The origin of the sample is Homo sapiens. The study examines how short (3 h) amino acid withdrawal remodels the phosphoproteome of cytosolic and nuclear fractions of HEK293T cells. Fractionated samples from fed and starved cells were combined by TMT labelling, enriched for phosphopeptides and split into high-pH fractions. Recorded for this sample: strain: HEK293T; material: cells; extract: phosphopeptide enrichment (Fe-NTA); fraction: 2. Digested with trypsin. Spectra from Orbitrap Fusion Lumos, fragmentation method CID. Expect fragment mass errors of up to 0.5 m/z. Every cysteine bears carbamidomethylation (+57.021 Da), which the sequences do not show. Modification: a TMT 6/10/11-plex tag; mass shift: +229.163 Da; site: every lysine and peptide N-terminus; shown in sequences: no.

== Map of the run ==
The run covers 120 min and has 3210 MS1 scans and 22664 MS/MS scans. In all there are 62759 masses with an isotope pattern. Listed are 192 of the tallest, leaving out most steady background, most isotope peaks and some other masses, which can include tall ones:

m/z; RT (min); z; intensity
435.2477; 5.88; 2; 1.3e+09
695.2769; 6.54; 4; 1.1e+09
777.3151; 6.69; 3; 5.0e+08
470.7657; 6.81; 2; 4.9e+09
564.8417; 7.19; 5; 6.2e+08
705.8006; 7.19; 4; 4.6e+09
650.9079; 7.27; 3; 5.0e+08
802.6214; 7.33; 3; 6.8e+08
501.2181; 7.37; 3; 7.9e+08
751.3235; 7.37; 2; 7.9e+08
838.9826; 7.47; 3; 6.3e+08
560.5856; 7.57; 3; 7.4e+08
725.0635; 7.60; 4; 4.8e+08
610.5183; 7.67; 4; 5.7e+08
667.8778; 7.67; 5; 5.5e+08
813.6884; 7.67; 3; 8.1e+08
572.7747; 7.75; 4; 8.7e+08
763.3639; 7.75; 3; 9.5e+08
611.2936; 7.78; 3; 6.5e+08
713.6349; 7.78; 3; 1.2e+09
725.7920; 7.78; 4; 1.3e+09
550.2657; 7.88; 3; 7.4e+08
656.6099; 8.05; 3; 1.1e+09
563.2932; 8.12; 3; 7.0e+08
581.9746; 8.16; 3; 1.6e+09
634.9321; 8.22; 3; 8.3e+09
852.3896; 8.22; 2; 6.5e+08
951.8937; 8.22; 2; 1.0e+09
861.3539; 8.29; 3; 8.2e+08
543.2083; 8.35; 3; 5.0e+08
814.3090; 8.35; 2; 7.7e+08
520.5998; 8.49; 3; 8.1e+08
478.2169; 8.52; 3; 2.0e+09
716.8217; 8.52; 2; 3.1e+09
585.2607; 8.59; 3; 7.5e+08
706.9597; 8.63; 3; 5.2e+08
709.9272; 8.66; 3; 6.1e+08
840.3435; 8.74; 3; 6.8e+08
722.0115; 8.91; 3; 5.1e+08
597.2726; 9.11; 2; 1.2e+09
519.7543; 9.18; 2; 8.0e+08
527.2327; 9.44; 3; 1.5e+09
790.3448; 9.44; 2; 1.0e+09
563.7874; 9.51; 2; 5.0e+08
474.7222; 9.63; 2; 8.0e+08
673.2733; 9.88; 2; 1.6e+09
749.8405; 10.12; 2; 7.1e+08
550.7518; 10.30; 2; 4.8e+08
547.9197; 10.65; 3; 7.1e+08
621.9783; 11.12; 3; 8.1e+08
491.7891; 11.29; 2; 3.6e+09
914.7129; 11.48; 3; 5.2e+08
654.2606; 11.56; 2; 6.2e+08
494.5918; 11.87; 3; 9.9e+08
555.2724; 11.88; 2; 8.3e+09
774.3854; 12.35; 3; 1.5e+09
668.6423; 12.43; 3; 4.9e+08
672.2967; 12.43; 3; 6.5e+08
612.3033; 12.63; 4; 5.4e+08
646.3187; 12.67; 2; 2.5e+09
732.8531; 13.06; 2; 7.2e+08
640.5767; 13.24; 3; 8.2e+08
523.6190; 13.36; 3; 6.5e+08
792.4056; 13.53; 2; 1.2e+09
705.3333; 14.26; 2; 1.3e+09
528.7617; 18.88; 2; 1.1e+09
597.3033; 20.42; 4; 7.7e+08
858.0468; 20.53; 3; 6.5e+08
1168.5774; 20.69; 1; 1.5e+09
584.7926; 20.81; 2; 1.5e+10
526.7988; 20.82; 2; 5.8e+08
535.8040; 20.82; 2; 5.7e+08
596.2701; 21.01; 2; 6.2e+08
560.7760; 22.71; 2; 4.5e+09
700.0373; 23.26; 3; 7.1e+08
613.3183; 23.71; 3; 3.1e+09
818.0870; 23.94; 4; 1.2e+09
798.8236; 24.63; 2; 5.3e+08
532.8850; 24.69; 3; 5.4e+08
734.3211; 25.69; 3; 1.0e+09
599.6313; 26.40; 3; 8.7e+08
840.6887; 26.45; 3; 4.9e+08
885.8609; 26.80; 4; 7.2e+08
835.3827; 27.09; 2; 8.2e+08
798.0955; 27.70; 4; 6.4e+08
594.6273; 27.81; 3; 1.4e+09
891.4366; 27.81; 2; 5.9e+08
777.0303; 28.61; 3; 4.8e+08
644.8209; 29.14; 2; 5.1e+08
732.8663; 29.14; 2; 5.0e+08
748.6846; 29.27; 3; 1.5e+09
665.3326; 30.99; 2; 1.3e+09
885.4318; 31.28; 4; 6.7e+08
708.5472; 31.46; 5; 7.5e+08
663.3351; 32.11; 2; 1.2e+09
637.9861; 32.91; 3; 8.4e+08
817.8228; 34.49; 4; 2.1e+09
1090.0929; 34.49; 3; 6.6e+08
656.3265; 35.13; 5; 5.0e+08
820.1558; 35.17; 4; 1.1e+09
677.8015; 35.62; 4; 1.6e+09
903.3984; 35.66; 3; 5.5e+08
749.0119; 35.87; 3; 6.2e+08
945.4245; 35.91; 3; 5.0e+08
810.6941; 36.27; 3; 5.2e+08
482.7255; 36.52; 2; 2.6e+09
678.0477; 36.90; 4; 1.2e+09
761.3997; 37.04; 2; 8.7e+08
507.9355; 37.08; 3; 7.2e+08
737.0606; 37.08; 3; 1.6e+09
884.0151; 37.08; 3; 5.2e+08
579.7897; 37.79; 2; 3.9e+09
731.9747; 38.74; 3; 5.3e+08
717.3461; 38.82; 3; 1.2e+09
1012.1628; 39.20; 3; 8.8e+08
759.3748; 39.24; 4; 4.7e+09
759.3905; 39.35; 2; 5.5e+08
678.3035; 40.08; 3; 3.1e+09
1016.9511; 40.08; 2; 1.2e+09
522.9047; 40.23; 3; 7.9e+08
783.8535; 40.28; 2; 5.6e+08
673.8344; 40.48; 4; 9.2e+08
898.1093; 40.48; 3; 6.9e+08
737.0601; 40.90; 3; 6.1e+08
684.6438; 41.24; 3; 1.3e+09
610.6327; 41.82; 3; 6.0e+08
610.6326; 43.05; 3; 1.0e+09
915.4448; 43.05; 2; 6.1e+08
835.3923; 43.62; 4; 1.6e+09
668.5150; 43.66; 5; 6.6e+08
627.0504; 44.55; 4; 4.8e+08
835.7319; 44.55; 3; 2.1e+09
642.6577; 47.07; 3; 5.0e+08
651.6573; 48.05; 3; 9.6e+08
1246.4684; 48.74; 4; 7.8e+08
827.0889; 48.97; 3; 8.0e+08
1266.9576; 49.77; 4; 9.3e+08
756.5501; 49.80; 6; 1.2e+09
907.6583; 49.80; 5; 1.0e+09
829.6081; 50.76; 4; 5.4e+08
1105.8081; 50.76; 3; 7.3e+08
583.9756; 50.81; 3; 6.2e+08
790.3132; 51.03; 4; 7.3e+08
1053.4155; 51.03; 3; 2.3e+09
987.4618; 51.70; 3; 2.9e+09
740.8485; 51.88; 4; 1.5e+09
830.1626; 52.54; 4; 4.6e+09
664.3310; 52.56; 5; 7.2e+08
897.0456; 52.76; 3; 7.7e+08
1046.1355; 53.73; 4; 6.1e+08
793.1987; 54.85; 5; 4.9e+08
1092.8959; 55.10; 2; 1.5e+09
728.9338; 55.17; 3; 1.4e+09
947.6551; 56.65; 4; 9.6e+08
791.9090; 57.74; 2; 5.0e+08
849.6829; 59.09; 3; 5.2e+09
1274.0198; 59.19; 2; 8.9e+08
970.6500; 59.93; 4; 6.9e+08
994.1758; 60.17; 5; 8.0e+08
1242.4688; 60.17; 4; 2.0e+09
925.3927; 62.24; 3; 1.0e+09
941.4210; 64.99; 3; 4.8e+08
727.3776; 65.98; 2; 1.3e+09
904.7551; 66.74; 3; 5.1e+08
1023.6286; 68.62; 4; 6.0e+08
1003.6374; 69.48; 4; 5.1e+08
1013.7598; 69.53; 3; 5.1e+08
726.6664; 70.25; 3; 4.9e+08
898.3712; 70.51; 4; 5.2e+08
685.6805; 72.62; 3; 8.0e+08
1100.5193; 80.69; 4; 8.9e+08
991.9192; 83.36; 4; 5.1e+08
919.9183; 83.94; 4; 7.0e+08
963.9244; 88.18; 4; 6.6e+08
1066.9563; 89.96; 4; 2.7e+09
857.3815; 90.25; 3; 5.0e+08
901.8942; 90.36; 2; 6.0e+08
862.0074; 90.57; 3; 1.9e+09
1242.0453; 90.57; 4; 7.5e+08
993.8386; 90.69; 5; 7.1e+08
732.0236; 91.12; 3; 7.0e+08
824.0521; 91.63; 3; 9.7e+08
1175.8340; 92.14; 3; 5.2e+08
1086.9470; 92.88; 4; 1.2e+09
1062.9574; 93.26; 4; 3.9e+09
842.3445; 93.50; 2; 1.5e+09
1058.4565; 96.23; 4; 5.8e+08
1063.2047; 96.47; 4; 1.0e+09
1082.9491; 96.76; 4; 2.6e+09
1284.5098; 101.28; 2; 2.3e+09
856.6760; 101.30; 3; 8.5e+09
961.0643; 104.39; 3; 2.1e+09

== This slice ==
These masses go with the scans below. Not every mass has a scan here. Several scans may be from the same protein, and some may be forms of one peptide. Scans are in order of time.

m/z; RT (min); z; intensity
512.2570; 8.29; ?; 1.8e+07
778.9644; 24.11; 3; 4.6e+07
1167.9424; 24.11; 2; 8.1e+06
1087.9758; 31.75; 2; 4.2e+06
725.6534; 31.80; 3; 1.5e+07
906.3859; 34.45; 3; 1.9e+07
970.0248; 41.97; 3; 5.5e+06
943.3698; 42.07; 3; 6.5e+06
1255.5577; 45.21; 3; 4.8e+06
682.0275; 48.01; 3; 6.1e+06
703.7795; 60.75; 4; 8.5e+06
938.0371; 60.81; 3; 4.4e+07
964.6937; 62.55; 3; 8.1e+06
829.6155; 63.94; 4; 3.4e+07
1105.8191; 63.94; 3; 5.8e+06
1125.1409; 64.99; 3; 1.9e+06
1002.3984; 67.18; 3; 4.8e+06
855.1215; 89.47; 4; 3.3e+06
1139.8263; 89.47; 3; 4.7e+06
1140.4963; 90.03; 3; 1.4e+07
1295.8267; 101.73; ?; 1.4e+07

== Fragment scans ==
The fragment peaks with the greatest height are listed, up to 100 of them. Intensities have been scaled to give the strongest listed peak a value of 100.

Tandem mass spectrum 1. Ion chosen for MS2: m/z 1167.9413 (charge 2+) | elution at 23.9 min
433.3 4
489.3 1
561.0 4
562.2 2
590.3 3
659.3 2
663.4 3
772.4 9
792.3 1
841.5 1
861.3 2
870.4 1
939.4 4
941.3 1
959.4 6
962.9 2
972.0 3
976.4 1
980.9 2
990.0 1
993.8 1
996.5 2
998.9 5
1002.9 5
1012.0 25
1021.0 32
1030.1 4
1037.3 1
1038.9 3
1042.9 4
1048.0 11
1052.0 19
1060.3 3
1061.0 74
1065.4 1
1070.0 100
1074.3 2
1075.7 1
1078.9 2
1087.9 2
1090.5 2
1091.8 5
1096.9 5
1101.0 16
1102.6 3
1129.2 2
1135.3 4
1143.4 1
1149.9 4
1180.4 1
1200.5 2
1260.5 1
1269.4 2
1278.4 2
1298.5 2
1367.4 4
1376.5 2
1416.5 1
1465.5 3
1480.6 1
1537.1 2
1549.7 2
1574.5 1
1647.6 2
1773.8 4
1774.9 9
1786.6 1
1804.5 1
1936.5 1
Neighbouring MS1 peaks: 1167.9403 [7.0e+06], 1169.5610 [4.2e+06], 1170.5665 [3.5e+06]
Explained peaks:
y2+ +GK	433.3
y4+ +TE	663.4
y6+ +S(ph)E	959.4
y9+ +GS(ph)D	1298.5
y10+ +S(ph)	1465.5
b4+	590.3
b10+	1376.5
b13+ +S(ph)ET	1773.8
y6-H3PO4+	861.3
y9-H3PO4+	1200.5
y10-H3PO4+	1367.4
y11-H3PO4+	1480.6
y12-H3PO4+	1647.6
b5-H3PO4+	659.3
b6-H3PO4+	772.4
b7-H3PO4+	939.4
b8-H3PO4+	996.5
b10-H3PO4+	1278.4
b12-H3PO4+	1574.5
b14-H3PO4+	1804.5
Best candidate: ASTTS(ph)LS(ph)GS(ph)DS(ph)ETEGK
Posterior probability: 0.85

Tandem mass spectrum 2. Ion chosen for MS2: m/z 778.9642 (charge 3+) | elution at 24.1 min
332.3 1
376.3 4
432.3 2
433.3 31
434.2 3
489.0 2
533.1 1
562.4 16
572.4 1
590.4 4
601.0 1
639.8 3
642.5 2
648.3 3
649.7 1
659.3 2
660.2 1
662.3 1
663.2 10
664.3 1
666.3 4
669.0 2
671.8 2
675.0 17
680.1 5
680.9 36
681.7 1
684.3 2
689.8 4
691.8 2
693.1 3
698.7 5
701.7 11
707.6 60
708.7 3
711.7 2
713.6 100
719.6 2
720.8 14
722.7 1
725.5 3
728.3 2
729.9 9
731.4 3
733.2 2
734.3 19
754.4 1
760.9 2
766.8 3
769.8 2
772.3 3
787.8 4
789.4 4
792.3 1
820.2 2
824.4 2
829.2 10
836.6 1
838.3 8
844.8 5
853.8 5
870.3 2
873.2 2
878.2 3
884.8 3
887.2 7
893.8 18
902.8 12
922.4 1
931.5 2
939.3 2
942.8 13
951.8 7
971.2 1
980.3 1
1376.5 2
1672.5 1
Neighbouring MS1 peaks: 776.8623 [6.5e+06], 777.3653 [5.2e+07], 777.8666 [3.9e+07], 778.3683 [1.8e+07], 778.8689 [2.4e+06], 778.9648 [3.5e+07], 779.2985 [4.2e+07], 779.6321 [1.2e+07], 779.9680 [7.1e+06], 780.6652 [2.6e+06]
The same neutral mass as scan 1, in a different charge state and at about the same time. Shared peaks include scan 1's b4+, y2+ and y4+.
Explained peaks:
y1+ +K	376.3
y2+ +G	433.3
y3+ +E	562.4
y4+ +T	663.2
y10++	733.2
y12++ +S(ph)L	873.2
b4+	590.4
b12+	1672.5
b13++ +T	887.2
b14++ +E	951.8
y10-H3PO4++	684.3
y12-H3PO4++	824.4
b5-H3PO4+	659.3
b7-H3PO4+	939.3
b10-H3PO4++	639.8
b12-H3PO4++	787.8
b13-H3PO4++	838.3
b13-H2O++	878.2
b14-H3PO4++	902.8
b14-H2O++	942.8
b15-H3PO4++	931.5
y2+ isotope	434.2
b5-H3PO4+ isotope	660.2
y4+ isotope	664.3
Best candidate: ASTTS(ph)LS(ph)GS(ph)DS(ph)ETEGK
Posterior probability: 0.80
Runners-up: AS(ph)TTSLS(ph)GS(ph)DS(ph)ETEGK (confidence 0.05); ASTT(ph)SLS(ph)GS(ph)DS(ph)ETEGK (confidence 0.05)
Same sequence; the site is what is uncertain.

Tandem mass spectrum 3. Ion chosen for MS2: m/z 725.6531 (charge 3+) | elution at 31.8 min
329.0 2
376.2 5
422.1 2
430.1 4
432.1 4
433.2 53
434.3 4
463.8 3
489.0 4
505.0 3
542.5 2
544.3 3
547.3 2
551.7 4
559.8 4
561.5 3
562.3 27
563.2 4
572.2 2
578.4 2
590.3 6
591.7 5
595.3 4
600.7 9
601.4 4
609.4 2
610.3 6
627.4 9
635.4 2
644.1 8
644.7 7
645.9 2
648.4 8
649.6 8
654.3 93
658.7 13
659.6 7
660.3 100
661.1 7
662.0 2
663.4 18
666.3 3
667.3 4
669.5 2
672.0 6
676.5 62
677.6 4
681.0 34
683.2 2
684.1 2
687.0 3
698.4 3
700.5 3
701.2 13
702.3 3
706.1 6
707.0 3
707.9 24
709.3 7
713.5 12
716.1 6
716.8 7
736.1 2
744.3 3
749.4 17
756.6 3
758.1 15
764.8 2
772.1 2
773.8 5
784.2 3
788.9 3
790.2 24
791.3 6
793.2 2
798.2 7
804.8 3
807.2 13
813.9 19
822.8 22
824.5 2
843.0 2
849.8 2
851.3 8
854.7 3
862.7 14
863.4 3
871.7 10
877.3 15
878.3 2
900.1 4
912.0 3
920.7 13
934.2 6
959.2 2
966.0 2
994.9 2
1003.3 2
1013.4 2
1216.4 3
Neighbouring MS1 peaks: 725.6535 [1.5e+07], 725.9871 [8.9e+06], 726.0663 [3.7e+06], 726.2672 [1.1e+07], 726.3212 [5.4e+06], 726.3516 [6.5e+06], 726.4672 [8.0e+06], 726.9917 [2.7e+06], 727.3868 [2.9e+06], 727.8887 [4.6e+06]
Compared with scan 1, this peptide measures about 159.93 Da lighter. Recurring here: scan 1's b4+, y2+ and y4+. Shifted by that mass: scan 1's b10+ to 1216.4.
Explained peaks:
y1+ +K	376.2
y2+ +G	433.2
y3+ +E	562.3
y4+ +T	663.4
b4+	590.3
b6+ +SL	790.2
b7+ +S	877.3
b10+ +GS(ph)D	1216.4
b13++ +S(ph)ET	807.2
b14++ +E	871.7
y9-H3PO4++	600.7
y10-H3PO4++	644.1
b12-H3PO4++	707.9
b13-H3PO4++	758.1
b14-H3PO4++	822.8
b14-H2O++	862.7
y2+ isotope	434.3
y3+ isotope	563.2
b6+ isotope	791.3
b7+ isotope	878.3
Best candidate: ASTTSLSGS(ph)DS(ph)ETEGK
Posterior probability: 0.90
Runners-up: ASTTSLS(ph)GSDS(ph)ETEGK (confidence 0.10)
Same sequence; the site is what is uncertain.

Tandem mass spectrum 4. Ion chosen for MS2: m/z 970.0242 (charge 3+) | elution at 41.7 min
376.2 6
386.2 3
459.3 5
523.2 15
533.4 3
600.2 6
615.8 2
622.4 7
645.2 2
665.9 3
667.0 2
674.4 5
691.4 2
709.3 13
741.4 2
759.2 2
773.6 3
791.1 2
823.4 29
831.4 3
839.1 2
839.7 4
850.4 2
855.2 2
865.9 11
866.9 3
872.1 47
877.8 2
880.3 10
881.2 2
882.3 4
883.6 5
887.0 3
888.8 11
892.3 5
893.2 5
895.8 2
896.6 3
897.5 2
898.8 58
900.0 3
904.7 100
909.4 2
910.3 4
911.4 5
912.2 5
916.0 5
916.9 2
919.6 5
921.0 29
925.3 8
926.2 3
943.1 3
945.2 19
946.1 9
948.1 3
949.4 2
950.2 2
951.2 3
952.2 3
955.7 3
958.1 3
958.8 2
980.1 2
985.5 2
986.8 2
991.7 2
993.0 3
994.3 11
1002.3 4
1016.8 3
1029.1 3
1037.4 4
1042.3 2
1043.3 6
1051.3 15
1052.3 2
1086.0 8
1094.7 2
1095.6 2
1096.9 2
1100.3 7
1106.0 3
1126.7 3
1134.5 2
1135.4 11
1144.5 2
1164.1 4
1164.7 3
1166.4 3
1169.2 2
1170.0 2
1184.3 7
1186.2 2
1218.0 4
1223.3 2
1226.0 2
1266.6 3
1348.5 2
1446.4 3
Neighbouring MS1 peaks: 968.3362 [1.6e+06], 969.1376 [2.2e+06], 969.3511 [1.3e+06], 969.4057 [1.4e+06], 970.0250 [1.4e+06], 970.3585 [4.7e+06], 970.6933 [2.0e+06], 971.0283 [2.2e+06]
Explained peaks:
y1+ +K	376.2
y2+ +M(ox)	523.2
y3+ +V	622.4
y4+ +S	709.3
y5+ +N	823.4
b1+ +R	386.2
b3+ +VD	600.2
b5+ +S(ph)D	882.3
b9+	1446.4
b11++ +S(ph)E	872.1
b14++ +DDI	1043.3
b15++ +N	1100.3
b9-H3PO4+	1348.5
b12-H3PO4++	880.3
b14-H3PO4++	994.3
b15-H3PO4++	1051.3
b16-H3PO4++	1094.7
b17-H3PO4++	1144.5
b18-H3PO4++	1218.0
Best candidate: RVDS(ph)DS(ph)DS(ph)DS(ph)EDDINSVM(ox)K
Posterior probability: 0.95

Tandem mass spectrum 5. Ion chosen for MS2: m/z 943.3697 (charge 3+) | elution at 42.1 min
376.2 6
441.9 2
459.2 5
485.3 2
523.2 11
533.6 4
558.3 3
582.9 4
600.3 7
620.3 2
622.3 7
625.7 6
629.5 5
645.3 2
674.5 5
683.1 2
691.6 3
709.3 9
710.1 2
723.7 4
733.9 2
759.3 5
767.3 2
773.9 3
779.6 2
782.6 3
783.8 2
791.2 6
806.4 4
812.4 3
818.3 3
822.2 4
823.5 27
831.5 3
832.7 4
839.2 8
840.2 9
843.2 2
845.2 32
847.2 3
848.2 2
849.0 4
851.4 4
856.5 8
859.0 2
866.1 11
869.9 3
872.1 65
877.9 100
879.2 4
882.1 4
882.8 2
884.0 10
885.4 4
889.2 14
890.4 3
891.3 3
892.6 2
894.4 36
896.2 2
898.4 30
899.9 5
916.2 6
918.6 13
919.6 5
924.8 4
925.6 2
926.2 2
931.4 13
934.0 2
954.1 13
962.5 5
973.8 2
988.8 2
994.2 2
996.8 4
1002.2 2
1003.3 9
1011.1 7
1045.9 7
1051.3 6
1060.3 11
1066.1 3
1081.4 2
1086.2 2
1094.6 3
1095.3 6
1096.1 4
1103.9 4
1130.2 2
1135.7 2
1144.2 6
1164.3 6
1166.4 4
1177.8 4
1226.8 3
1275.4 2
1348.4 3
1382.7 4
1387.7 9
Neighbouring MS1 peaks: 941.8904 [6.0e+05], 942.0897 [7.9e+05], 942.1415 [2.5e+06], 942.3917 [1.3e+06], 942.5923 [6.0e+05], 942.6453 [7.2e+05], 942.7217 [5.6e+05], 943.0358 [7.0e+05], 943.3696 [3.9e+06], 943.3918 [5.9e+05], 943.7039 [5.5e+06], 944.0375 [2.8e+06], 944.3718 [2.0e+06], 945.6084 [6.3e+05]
Relative to scan 4, the neutral mass is about 79.96 Da lighter. Recurring here: that scan's b3+, y1+, y2+, y3+, y4+ and y5+. Shifted by that mass, divided by the ion's charge: that scan's b14++ to 1003.3, b15++ to 1060.3.
Explained peaks:
y1+ +K	376.2
y2+ +M(ox)	523.2
y3+ +V	622.3
y4+ +S	709.3
y5+ +N	823.5
y14++	973.8
b2+ +RV	485.3
b3+ +D	600.3
b4+ +S(ph)	767.3
b7+ +DS(ph)D	1164.3
b9++ +S(ph)D	723.7
b12++ +SED	889.2
b14++ +DI	1003.3
b15++ +N	1060.3
y5-NH3+	806.4
y6-H2O+	918.6
y14-H3PO4++	924.8
b9-H3PO4+	1348.4
b12-H3PO4++	840.2
b14-H3PO4++	954.1
b18-H3PO4++	1177.8
y4+ isotope	710.1
y6-H2O+ isotope	919.6
Best candidate: RVDS(ph)DS(ph)DS(ph)DSEDDINSVM(ox)K
Posterior probability: 0.85

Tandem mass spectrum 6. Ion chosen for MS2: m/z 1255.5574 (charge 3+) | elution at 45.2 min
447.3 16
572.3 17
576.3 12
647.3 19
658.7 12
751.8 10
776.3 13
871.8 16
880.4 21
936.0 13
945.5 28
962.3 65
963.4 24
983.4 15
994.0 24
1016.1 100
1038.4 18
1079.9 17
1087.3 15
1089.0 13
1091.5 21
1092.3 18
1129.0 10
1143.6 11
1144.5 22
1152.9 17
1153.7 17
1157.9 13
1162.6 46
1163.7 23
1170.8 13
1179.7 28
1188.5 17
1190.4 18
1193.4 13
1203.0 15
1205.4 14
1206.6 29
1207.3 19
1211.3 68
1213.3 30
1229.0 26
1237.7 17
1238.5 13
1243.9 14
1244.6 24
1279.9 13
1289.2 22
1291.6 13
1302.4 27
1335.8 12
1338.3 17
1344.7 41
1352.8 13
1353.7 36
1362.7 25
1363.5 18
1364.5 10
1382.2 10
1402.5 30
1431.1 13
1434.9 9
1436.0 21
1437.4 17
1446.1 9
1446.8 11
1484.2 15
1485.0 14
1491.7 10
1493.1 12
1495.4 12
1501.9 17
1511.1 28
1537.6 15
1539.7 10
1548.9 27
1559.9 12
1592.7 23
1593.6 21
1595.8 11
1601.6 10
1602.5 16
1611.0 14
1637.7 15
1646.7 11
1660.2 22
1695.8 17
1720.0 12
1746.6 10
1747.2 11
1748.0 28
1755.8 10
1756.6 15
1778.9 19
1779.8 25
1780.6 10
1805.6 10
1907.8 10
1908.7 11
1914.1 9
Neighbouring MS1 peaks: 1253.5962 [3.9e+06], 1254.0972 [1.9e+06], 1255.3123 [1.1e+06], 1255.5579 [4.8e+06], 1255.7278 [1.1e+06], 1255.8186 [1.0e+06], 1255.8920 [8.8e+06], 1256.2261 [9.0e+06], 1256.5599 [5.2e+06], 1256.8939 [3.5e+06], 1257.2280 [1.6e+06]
Explained peaks:
y2+ +AK	447.3
y3+ +E	576.3
y4+ +A	647.3
y5+ +E	776.3
y7+ +GE	962.3
y8+ +E	1091.5
y9+ +A	1162.6
y10+ +E	1291.6
y11+ +A	1362.7
y12+ +E	1491.7
y13+ +T	1592.7
y15+ +GE	1778.9
y16+ +E	1907.8
b13++	994.0
b18++	1237.7
b19++ +E	1302.4
b21++ +AE	1402.5
b23++ +GE	1495.4
b24++ +E	1559.9
y9-H2O+	1144.5
y11-H2O+	1344.7
b4-H3PO4+	572.3
b12-H3PO4++	880.4
b23-H3PO4++	1446.1
b26-H3PO4++	1611.0
y7+ isotope	963.4
y8+ isotope	1092.3
y9+ isotope	1163.7
y11+ isotope	1363.5
y13+ isotope	1593.6
y15+ isotope	1779.8
y16+ isotope	1908.7
Best candidate: EGSS(ph)EKEEGEQEEGETEAEAEGEEAEAK
Posterior probability: 0.50
Runners-up: EGS(ph)SEKEEGEQEEGETEAEAEGEEAEAK (confidence 0.50)
Same sequence; the site is what is uncertain.

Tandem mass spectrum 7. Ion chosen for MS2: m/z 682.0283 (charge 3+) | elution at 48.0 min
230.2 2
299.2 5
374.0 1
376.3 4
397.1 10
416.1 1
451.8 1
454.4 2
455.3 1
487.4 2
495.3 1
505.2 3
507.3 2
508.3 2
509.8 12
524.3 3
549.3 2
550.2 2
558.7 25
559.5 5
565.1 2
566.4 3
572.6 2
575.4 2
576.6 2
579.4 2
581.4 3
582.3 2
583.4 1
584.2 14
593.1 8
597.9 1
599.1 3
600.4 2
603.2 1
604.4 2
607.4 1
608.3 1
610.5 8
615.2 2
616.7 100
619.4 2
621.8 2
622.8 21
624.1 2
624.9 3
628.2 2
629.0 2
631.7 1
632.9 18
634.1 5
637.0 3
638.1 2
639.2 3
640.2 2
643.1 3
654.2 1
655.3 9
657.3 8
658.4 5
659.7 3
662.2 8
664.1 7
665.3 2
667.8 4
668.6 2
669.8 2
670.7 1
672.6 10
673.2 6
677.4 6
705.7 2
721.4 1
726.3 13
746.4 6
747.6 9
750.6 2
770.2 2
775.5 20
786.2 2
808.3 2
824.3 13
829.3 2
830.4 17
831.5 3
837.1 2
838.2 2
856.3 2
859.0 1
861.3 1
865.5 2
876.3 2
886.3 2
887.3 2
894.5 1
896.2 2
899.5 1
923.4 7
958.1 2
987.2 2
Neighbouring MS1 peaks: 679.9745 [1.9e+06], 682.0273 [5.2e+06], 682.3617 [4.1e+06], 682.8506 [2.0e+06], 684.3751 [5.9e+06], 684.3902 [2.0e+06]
Explained peaks:
y1+ +K	376.3
y2+ +E	505.2
y5+ +PVE	830.4
y8++ +PKS(ph)	726.3
y10++ +PV	824.3
b1+ +S(ph)	397.1
b3+ +PV	593.1
b5++ +PK	524.3
y7-H3PO4++	629.0
y8-H3PO4++	677.4
y10-H3PO4++	775.5
b6-H3PO4++	558.7
b8-H3PO4++	657.3
a4+	662.2
y5+ isotope	831.5
Best candidate: S(ph)PVPKS(ph)PVEEK
Posterior probability: 0.99

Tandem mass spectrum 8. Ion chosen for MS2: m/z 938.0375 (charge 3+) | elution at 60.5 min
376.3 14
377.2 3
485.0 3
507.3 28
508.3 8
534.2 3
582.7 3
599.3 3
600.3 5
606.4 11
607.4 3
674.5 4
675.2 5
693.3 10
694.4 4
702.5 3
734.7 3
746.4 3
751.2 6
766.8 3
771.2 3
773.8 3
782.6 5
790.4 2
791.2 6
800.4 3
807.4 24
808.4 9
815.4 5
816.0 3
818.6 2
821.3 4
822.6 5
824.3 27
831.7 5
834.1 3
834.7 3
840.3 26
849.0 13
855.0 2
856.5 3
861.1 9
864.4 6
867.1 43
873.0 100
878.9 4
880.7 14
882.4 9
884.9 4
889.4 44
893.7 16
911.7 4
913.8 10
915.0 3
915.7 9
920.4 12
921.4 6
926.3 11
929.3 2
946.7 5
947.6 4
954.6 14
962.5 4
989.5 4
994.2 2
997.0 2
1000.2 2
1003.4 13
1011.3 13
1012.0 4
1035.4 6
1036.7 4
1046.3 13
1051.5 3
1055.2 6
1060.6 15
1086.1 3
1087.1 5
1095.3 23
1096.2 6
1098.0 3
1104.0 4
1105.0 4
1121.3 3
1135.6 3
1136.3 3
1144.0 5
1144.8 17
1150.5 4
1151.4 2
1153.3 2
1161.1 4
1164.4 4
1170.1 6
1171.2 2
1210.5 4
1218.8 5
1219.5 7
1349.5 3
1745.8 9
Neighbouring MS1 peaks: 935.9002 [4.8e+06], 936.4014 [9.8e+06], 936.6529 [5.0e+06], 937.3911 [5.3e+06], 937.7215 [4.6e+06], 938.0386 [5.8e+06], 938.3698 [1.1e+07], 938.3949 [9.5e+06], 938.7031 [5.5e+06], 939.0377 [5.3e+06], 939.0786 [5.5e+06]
Explained peaks:
y1+ +K	376.3
y2+ +M	507.3
y3+ +V	606.4
y4+ +S	693.3
y5+ +N	807.4
y6+ +I	920.4
y7+ +D	1035.4
y8+ +D	1150.5
b3+ +RVD	600.3
b7++	582.7
b11++	831.7
b12++ +D	889.4
b14++ +DI	1003.4
b15++ +N	1060.6
b17++ +SV	1153.3
y5-NH3+	790.4
b11-H3PO4++	782.6
b12-H3PO4++	840.3
b14-H3PO4++	954.6
b15-H3PO4++	1011.3
b18-H3PO4++	1170.1
b12-NH3++ or b12-H2O++	880.7
y13++ or b5+	882.4
b16-NH3++ or b16-H2O++	1095.3
b17-H2O++ or b17-NH3++	1144.8
y1+ isotope	377.2
y2+ isotope	508.3
y3+ isotope	607.4
y4+ isotope	694.4
y5+ isotope	808.4
y6+ isotope	921.4
y8+ isotope	1151.4
Best candidate: RVDS(ph)DS(ph)DS(ph)DSEDDINSVMK
Posterior probability: 0.40
Runners-up: RVDS(ph)DS(ph)DSDS(ph)EDDINSVMK (confidence 0.35); RVDS(ph)DSDS(ph)DS(ph)EDDINSVMK (confidence 0.10); RVDSDS(ph)DS(ph)DS(ph)EDDINSVMK (confidence 0.05)
Same sequence; the site is what is uncertain.

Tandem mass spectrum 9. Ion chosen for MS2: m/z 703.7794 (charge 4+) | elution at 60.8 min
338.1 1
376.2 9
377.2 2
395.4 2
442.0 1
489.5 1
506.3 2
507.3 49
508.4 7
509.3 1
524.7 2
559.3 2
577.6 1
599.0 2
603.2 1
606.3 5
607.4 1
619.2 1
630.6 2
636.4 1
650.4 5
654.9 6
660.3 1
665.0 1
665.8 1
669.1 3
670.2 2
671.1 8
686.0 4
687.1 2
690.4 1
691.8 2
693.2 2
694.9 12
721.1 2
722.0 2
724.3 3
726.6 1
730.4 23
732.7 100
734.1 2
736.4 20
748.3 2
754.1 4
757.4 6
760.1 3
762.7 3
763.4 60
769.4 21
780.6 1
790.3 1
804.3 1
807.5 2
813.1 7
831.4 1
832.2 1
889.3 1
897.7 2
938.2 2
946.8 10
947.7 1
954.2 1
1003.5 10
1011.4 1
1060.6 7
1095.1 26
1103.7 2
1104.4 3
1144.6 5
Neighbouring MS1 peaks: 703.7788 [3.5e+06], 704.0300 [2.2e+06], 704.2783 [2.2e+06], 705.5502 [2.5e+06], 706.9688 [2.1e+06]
Explained peaks:
y1+ +K	376.2
y2+ +M	507.3
y3+ +V	606.3
y4+ +S	693.2
y5+ +N	807.5
b13++	946.8
b14++ +I	1003.5
b15++ +N	1060.6
y11-H3PO4++	732.7
b13-H3PO4++	897.7
b16-H2O++	1095.1
b17-H3PO4++	1104.4
y1+ isotope	377.2
y2+ isotope	508.4
y3+ isotope	607.4
Best candidate: RVDSDS(ph)DS(ph)DS(ph)EDDINSVMK
Posterior probability: 0.45
Runners-up: RVDS(ph)DS(ph)DSDS(ph)EDDINSVMK (confidence 0.20); RVDS(ph)DSDS(ph)DS(ph)EDDINSVMK (confidence 0.20); RVDS(ph)DS(ph)DS(ph)DSEDDINSVMK (confidence 0.10)
Same sequence; the site is what is uncertain.

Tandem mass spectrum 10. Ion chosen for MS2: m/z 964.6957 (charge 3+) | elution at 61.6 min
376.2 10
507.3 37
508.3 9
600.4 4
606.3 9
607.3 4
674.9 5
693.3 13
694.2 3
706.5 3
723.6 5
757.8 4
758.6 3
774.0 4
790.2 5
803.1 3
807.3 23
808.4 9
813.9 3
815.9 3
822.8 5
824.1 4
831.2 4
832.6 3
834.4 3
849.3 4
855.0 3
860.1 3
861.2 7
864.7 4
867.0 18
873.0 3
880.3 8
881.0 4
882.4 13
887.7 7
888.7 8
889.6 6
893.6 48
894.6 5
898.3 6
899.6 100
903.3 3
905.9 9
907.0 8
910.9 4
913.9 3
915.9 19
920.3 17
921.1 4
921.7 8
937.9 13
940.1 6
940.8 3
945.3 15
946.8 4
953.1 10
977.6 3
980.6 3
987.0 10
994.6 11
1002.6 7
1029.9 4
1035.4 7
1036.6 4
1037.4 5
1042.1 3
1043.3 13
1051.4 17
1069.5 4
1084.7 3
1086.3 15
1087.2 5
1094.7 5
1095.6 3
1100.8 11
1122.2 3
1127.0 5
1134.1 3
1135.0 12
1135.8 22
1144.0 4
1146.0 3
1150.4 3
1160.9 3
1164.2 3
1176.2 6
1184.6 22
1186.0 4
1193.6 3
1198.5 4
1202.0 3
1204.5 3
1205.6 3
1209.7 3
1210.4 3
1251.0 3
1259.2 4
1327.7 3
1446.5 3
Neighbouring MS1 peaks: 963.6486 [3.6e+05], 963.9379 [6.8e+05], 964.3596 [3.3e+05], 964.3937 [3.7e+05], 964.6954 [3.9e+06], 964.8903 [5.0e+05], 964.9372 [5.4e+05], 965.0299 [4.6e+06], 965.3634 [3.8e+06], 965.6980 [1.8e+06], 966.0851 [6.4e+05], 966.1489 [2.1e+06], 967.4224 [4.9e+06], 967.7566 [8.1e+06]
Compared with scan 4, this peptide measures about 15.99 Da lighter. Shared peaks include that scan's b3+, b5+, b14++ and y1+. Moved by the same mass: scan 4's y2+ to 507.3, y3+ to 606.3, y4+ to 693.3, y5+ to 807.3.
Explained peaks:
y1+ +K	376.2
y2+ +M	507.3
y3+ +V	606.3
y4+ +S	693.3
y5+ +N	807.3
y7+ +DI	1035.4
y12++	864.7
b3+ +RVD	600.4
b5+ +S(ph)D	882.4
b13++	987.0
b14++ +I	1043.3
b15++ +N	1100.8
y12-H3PO4++	815.9
b11-H3PO4++	822.8
b12-H3PO4++	880.3
b13-H3PO4++	937.9
b14-H3PO4++	994.6
b15-H3PO4++	1051.4
b16-H3PO4++	1094.7
b16-H2O++	1135.0
b12-H2O++ or y6+	920.3
y2+ isotope	508.3
y3+ isotope	607.3
y4+ isotope	694.2
y5+ isotope	808.4
y7+ isotope	1036.6
Best candidate: RVDS(ph)DS(ph)DS(ph)DS(ph)EDDINSVMK
Posterior probability: 0.90

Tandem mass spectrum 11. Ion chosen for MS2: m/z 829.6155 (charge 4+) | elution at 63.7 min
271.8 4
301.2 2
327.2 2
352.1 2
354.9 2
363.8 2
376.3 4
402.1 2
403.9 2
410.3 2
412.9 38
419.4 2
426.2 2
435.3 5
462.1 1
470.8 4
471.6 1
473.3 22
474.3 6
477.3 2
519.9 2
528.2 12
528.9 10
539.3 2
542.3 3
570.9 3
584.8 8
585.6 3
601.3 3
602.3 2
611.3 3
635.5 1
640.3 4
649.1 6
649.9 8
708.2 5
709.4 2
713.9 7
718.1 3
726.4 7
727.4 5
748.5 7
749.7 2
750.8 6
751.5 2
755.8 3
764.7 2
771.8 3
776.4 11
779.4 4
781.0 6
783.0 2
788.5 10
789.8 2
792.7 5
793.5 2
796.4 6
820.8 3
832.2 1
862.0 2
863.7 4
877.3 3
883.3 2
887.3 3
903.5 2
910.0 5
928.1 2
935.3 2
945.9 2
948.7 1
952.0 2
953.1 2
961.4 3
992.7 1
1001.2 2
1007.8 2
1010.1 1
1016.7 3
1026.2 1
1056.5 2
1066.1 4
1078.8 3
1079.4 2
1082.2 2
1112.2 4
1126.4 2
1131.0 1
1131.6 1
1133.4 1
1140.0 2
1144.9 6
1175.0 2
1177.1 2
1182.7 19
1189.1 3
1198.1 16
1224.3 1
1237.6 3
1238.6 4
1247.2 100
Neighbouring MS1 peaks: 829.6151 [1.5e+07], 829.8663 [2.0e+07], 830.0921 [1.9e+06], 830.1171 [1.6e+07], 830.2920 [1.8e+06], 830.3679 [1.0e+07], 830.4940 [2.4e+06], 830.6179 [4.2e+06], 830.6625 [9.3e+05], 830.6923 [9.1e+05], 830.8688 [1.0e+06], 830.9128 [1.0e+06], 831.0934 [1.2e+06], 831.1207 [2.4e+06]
Explained peaks:
y1+ +K	376.3
y2+ +P	473.3
y3+ +S(ph)	640.3
y5++ +PS	412.9
b3+ +TAH	539.3
b8++	528.2
b9++ +L	584.8
y3-H3PO4+	542.3
y3-H3PO4++	271.8
y5-H3PO4+	726.4
y16-H3PO4++	1082.2
y2+ isotope	474.3
Best candidate: TAHNSEADLEES(ph)FNEHELEPSS(ph)PK
Posterior probability: 0.95

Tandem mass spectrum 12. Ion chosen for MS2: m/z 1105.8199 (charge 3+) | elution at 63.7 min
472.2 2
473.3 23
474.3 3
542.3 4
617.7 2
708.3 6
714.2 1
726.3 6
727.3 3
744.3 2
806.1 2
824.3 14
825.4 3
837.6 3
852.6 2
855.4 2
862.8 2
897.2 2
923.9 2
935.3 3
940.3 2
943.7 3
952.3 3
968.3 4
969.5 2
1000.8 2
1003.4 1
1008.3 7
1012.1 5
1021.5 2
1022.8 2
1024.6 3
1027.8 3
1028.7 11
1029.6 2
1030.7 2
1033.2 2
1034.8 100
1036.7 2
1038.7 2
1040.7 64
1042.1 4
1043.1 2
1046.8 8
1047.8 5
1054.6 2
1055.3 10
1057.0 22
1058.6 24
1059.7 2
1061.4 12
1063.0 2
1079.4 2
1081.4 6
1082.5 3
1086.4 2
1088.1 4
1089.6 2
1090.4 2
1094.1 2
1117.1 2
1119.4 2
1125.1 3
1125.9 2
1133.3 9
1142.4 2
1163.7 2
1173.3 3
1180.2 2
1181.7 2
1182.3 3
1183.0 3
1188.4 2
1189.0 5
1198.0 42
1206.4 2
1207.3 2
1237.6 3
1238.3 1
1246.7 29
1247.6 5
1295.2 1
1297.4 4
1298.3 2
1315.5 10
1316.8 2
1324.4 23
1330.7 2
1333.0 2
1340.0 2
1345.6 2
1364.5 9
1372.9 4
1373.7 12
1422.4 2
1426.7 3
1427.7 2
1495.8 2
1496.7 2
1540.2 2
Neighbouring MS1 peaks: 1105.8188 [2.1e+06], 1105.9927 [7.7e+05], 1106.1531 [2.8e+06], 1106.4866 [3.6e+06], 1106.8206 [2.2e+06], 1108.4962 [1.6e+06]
Explained peaks:
y2+ +PK	473.3
y5+ +PSS(ph)	824.3
y17++	1188.4
b8+	1055.3
b10+ +LE	1297.4
b11+ +E	1426.7
b16++	1061.4
b19++ +ELE	1246.7
y3-H3PO4+	542.3
y5-H3PO4+	726.3
y6-H3PO4+	855.4
y6-H2O+	935.3
y9-NH3+	1315.5
b16-H3PO4++	1012.1
b18-H3PO4++	1133.3
b19-H3PO4++	1198.0
b22-H3PO4++	1372.9
y2+ isotope	474.3
y5+ isotope	825.4
b10+ isotope	1298.3
b11+ isotope	1427.7
Best candidate: TAHNSEADLEES(ph)FNEHELEPSS(ph)PK
Posterior probability: 0.90
Runners-up: TAHNSEADLEES(ph)FNEHELEPS(ph)SPK (confidence 0.05)
Same sequence; the site is what is uncertain.

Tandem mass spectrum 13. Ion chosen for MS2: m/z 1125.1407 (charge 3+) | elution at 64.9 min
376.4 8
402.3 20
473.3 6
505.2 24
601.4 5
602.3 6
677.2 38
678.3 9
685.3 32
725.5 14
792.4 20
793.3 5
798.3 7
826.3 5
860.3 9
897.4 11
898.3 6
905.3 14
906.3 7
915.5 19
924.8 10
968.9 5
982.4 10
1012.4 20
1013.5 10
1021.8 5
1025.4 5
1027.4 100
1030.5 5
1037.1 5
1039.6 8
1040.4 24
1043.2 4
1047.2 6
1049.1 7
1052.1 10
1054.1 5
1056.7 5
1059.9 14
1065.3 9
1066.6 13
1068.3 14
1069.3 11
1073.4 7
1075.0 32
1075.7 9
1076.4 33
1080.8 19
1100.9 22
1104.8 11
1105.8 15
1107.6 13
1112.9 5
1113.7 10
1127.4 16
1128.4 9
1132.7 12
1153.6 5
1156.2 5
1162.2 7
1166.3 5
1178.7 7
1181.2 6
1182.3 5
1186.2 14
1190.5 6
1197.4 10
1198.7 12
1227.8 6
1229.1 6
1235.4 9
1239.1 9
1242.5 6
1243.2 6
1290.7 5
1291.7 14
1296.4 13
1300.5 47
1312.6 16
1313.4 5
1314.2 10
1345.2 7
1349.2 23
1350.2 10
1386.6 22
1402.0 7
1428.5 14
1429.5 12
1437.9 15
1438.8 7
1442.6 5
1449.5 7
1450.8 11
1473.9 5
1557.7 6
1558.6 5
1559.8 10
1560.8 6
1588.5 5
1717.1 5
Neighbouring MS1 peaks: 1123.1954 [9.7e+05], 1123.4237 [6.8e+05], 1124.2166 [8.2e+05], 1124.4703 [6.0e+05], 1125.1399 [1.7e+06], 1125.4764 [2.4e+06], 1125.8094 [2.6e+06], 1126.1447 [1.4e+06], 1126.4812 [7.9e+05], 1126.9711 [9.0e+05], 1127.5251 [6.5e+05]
Explained peaks:
y1+ +K	376.4
y2+ +E	505.2
y4+ +GD	677.2
y5+ +D	792.4
y6+ +I	905.3
y7+ +Y	1068.3
y8+ +E	1197.4
y9+ +D	1312.6
y10+ +H	1449.5
y10++	725.5
y19++	1239.1
y21++ +LV	1345.2
b2+ +GD	402.3
b3+ +A	473.3
b5+ +PD	685.3
b6+ +L	798.3
b7+ +V	897.4
b8+ +D	1012.4
b9+ +D	1127.4
b12+ +GED	1428.5
b13+ +E	1557.7
b19++	1153.6
b20++ +Y	1235.4
b21++ +I	1291.7
b22++ +D	1349.2
y3-H2O+	602.3
y17-H3PO4++	1075.0
y18-H3PO4++	1132.7
y23-H3PO4++	1402.0
y24-H3PO4++	1437.9
b18-H3PO4++	1040.4
b19-H3PO4++	1104.8
b20-H3PO4++	1186.2
b21-H3PO4++	1242.5
b22-H3PO4++	1300.5
b17-H3PO4++ or y15-H3PO4++	982.4
b25-H3PO4++ or y23++	1450.8
y4+ isotope	678.3
y5+ isotope	793.3
y6+ isotope	906.3
b8+ isotope	1013.5
y7+ isotope	1069.3
b9+ isotope	1128.4
b12+ isotope	1429.5
b13+ isotope	1558.6
Best candidate: GDAPDLVDDGEDES(ph)AEHDEYIDGDEK
Posterior probability: 0.99

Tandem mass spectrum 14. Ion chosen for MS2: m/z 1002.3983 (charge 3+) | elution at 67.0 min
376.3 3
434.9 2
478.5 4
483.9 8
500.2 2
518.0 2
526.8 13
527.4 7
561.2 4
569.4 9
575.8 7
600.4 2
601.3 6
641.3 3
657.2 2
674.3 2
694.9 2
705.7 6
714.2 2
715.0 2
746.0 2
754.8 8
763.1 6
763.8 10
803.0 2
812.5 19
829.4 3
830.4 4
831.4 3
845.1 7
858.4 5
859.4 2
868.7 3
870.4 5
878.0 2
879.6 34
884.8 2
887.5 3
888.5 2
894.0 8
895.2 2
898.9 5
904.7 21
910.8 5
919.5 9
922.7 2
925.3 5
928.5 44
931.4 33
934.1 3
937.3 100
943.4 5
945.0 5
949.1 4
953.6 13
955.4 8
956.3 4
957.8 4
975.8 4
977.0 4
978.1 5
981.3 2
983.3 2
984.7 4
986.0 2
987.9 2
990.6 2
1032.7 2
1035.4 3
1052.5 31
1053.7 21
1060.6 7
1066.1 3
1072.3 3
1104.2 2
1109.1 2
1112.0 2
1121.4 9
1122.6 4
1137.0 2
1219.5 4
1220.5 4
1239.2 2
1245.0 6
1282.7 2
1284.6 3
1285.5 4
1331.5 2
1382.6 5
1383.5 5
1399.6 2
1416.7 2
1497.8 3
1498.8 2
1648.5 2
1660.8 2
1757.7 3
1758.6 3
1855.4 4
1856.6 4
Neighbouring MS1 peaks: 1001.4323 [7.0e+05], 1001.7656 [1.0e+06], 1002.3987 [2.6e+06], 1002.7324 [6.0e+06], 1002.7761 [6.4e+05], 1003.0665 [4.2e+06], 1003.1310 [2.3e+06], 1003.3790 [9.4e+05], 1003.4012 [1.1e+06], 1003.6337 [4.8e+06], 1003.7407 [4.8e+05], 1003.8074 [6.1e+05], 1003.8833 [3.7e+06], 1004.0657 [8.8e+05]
Explained peaks:
y6+	674.3
y8+ +PS	858.4
y9+ +P	955.4
y10+ +P	1052.5
y10++	526.8
y11+ +S(ph)	1219.5
y12+ +Y	1382.6
y13+ +D	1497.8
y15+ +ME	1757.7
y15++	879.6
y16++ +D	937.3
b6++	483.9
b10++	754.8
b11++ +D	812.5
b12++ +Y	894.0
y12-H3PO4+	1284.6
y13-H3PO4+	1399.6
y15-H3PO4++	830.4
b3-H3PO4+	569.4
b6-H3PO4++	434.9
b7-H3PO4+	1035.4
b8-H3PO4++	575.8
b9-H3PO4++	641.3
b10-H3PO4++	705.7
b11-H3PO4++	763.8
b12-H3PO4++	845.1
b13-H3PO4++	928.5
y19++ or y20-H3PO4++	1121.4
y8+ isotope	859.4
y9+ isotope	956.3
y11+ isotope	1220.5
y12+ isotope	1383.5
y13+ isotope	1498.8
y15+ isotope	1758.6
Best candidate: NRS(ph)PSDS(ph)DMEDYS(ph)PPPSLSEVAR
Posterior probability: 0.80
Runners-up: NRS(ph)PS(ph)DSDMEDYS(ph)PPPSLSEVAR (confidence 0.10); NRSPS(ph)DS(ph)DMEDYS(ph)PPPSLSEVAR (confidence 0.05)
Same sequence; the site is what is uncertain.

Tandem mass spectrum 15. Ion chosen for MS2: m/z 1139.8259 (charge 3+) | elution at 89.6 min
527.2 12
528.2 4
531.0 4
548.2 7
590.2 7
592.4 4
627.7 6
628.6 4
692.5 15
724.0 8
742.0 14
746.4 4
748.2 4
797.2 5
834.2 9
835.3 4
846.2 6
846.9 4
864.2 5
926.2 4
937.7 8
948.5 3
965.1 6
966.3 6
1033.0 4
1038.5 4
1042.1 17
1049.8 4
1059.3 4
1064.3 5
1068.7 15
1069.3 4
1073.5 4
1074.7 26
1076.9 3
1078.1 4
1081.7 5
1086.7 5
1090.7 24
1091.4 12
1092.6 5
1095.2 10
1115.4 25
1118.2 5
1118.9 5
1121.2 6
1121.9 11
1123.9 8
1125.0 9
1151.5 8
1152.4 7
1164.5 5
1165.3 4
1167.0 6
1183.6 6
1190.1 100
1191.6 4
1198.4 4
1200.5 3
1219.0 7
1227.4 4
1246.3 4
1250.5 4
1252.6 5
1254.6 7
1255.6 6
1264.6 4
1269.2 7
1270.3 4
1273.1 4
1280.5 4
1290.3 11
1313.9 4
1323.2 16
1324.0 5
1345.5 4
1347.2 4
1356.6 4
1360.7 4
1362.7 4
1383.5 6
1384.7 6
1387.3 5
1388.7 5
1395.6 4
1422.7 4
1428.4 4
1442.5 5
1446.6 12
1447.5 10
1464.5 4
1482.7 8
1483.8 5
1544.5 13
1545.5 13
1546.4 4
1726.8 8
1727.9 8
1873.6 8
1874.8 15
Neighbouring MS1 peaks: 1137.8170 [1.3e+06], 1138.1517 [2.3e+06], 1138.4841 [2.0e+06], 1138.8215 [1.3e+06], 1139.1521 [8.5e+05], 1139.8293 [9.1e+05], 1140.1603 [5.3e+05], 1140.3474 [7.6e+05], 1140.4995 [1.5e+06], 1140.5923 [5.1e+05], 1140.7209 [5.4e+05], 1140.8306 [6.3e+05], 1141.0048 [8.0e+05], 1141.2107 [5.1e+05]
Explained peaks:
y4+	548.2
y7+ +SAQ	834.2
y10+ +GEM	1151.5
y13+ +PT(ph)D	1544.5
b3+ +VVV	527.2
b9+	1183.6
b10+ +A	1254.6
b11+ +E	1383.5
b11++	692.5
b12+ +V	1482.7
b12++	742.0
b14+ +DE	1726.8
b15++ +F	937.7
b18-H2O++	1125.0
b3+ isotope	528.2
y7+ isotope	835.3
y10+ isotope	1152.4
b10+ isotope	1255.6
b11+ isotope	1384.7
b12+ isotope	1483.8
y13+ isotope	1545.5
b14+ isotope	1727.9
Best candidate: VVVPATEEEAEVDEFPT(ph)DGEMSAQEEDR
Posterior probability: 0.95

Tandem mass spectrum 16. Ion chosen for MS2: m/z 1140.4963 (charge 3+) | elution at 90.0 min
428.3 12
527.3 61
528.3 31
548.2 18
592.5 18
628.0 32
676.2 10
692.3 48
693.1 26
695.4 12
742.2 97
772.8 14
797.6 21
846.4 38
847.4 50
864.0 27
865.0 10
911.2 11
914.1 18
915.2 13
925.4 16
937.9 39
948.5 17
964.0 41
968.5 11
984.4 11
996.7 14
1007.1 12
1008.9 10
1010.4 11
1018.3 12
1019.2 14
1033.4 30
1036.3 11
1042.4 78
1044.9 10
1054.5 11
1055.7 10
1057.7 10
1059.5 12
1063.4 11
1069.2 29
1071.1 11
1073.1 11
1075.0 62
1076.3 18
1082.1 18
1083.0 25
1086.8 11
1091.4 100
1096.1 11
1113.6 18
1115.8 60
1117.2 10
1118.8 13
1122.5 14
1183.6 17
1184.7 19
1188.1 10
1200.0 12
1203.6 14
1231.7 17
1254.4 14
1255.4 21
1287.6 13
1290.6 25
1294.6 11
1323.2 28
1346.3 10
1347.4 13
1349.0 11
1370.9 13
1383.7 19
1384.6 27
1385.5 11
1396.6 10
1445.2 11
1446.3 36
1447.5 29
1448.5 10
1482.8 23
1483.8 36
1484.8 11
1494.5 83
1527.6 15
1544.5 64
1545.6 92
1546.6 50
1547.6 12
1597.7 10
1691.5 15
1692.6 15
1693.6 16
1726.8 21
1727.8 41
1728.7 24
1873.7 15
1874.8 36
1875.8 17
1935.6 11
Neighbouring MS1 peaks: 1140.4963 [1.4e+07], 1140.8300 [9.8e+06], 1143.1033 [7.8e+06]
Explained peaks:
y4+	548.2
y5+ +Q	676.2
y7+ +S(ph)A	914.1
y11+	1346.3
y13+ +PT	1544.5
y13++	772.8
y14+ +F	1691.5
y14++	846.4
y15++ +E	911.2
y16+ +D	1935.6
y16++	968.5
y17++ +V	1018.3
y25++	1446.3
y27++ +VV	1545.6
b2+ +VV	428.3
b3+ +V	527.3
b5+ +PA	695.4
b7+ +TE	925.4
b8+ +E	1054.5
b9+ +E	1183.6
b10++ +A	628.0
b11+ +E	1383.7
b12+ +V	1482.8
b13+ +D	1597.7
b14+ +E	1726.8
b14++	864.0
b15++ +F	937.9
b19++	1122.5
y9-H3PO4+	1076.3
y13-NH3+	1527.6
y14-H3PO4++	797.6
y18-H3PO4++	1033.4
y19-H3PO4++	1069.2
b19-H2O++	1113.6
y7+ isotope	915.2
y14+ isotope	1692.6
Best candidate: VVVPATEEEAEVDEFPTDGEMS(ph)AQEEDR selected as M+2
Posterior probability: 0.98

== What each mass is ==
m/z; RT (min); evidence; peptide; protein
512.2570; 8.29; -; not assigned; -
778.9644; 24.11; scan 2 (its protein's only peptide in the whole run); ASTTS(ph)LS(ph)GS(ph)DS(ph)ETEGK (site uncertain); CMTR1 (rests on one peptide)
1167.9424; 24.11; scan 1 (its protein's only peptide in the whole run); ASTTS(ph)LS(ph)GS(ph)DS(ph)ETEGK; CMTR1 (rests on one peptide)
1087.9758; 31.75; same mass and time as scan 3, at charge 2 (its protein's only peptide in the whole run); ASTTSLSGS(ph)DS(ph)ETEGK (site uncertain); CMTR1 (rests on one peptide)
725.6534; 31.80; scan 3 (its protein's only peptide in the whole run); ASTTSLSGS(ph)DS(ph)ETEGK (site uncertain); CMTR1 (rests on one peptide)
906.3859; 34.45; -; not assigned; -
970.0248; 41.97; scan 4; RVDS(ph)DS(ph)DS(ph)DS(ph)EDDINSVM(ox)K; NIPBL
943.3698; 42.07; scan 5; RVDS(ph)DS(ph)DS(ph)DSEDDINSVM(ox)K; NIPBL
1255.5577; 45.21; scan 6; EGSS(ph)EKEEGEQEEGETEAEAEGEEAEAK (site uncertain); NEFM
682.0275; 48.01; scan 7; S(ph)PVPKS(ph)PVEEK; NEFM
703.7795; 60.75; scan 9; RVDSDS(ph)DS(ph)DS(ph)EDDINSVMK (site uncertain); NIPBL
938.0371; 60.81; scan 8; RVDS(ph)DS(ph)DS(ph)DSEDDINSVMK (site uncertain); NIPBL
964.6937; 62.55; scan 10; RVDS(ph)DS(ph)DS(ph)DS(ph)EDDINSVMK; NIPBL
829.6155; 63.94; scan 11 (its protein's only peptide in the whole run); TAHNSEADLEES(ph)FNEHELEPSS(ph)PK; PHF6 (rests on one peptide)
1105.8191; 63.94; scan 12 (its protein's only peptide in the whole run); TAHNSEADLEES(ph)FNEHELEPSS(ph)PK (site uncertain); PHF6 (rests on one peptide)
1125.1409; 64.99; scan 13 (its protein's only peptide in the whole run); GDAPDLVDDGEDES(ph)AEHDEYIDGDEK; CWC27 (rests on one peptide)
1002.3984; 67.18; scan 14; NRS(ph)PSDS(ph)DMEDYS(ph)PPPSLSEVAR (site uncertain); NIPBL
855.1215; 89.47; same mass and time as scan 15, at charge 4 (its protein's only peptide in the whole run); VVVPATEEEAEVDEFPT(ph)DGEMSAQEEDR; PES1 (rests on one peptide)
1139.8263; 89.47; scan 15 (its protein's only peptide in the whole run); VVVPATEEEAEVDEFPT(ph)DGEMSAQEEDR; PES1 (rests on one peptide)
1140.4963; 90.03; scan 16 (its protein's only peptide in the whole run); VVVPATEEEAEVDEFPTDGEMS(ph)AQEEDR selected as M+2; PES1 (rests on one peptide)
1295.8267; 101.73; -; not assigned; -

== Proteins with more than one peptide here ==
- Scans 4, 5, 8, 9, 10 and 14: 2 peptides of Nipped-B-like protein (NIPBL, Q6KC79). These scans cover residues 1148-1170 and 2506-2524 of its 2804 residues.
- Scans 6 and 7: 2 peptides of Neurofilament medium polypeptide (NEFM, P07197). These scans cover residues 556-583 and 615-625 of its 916 residues.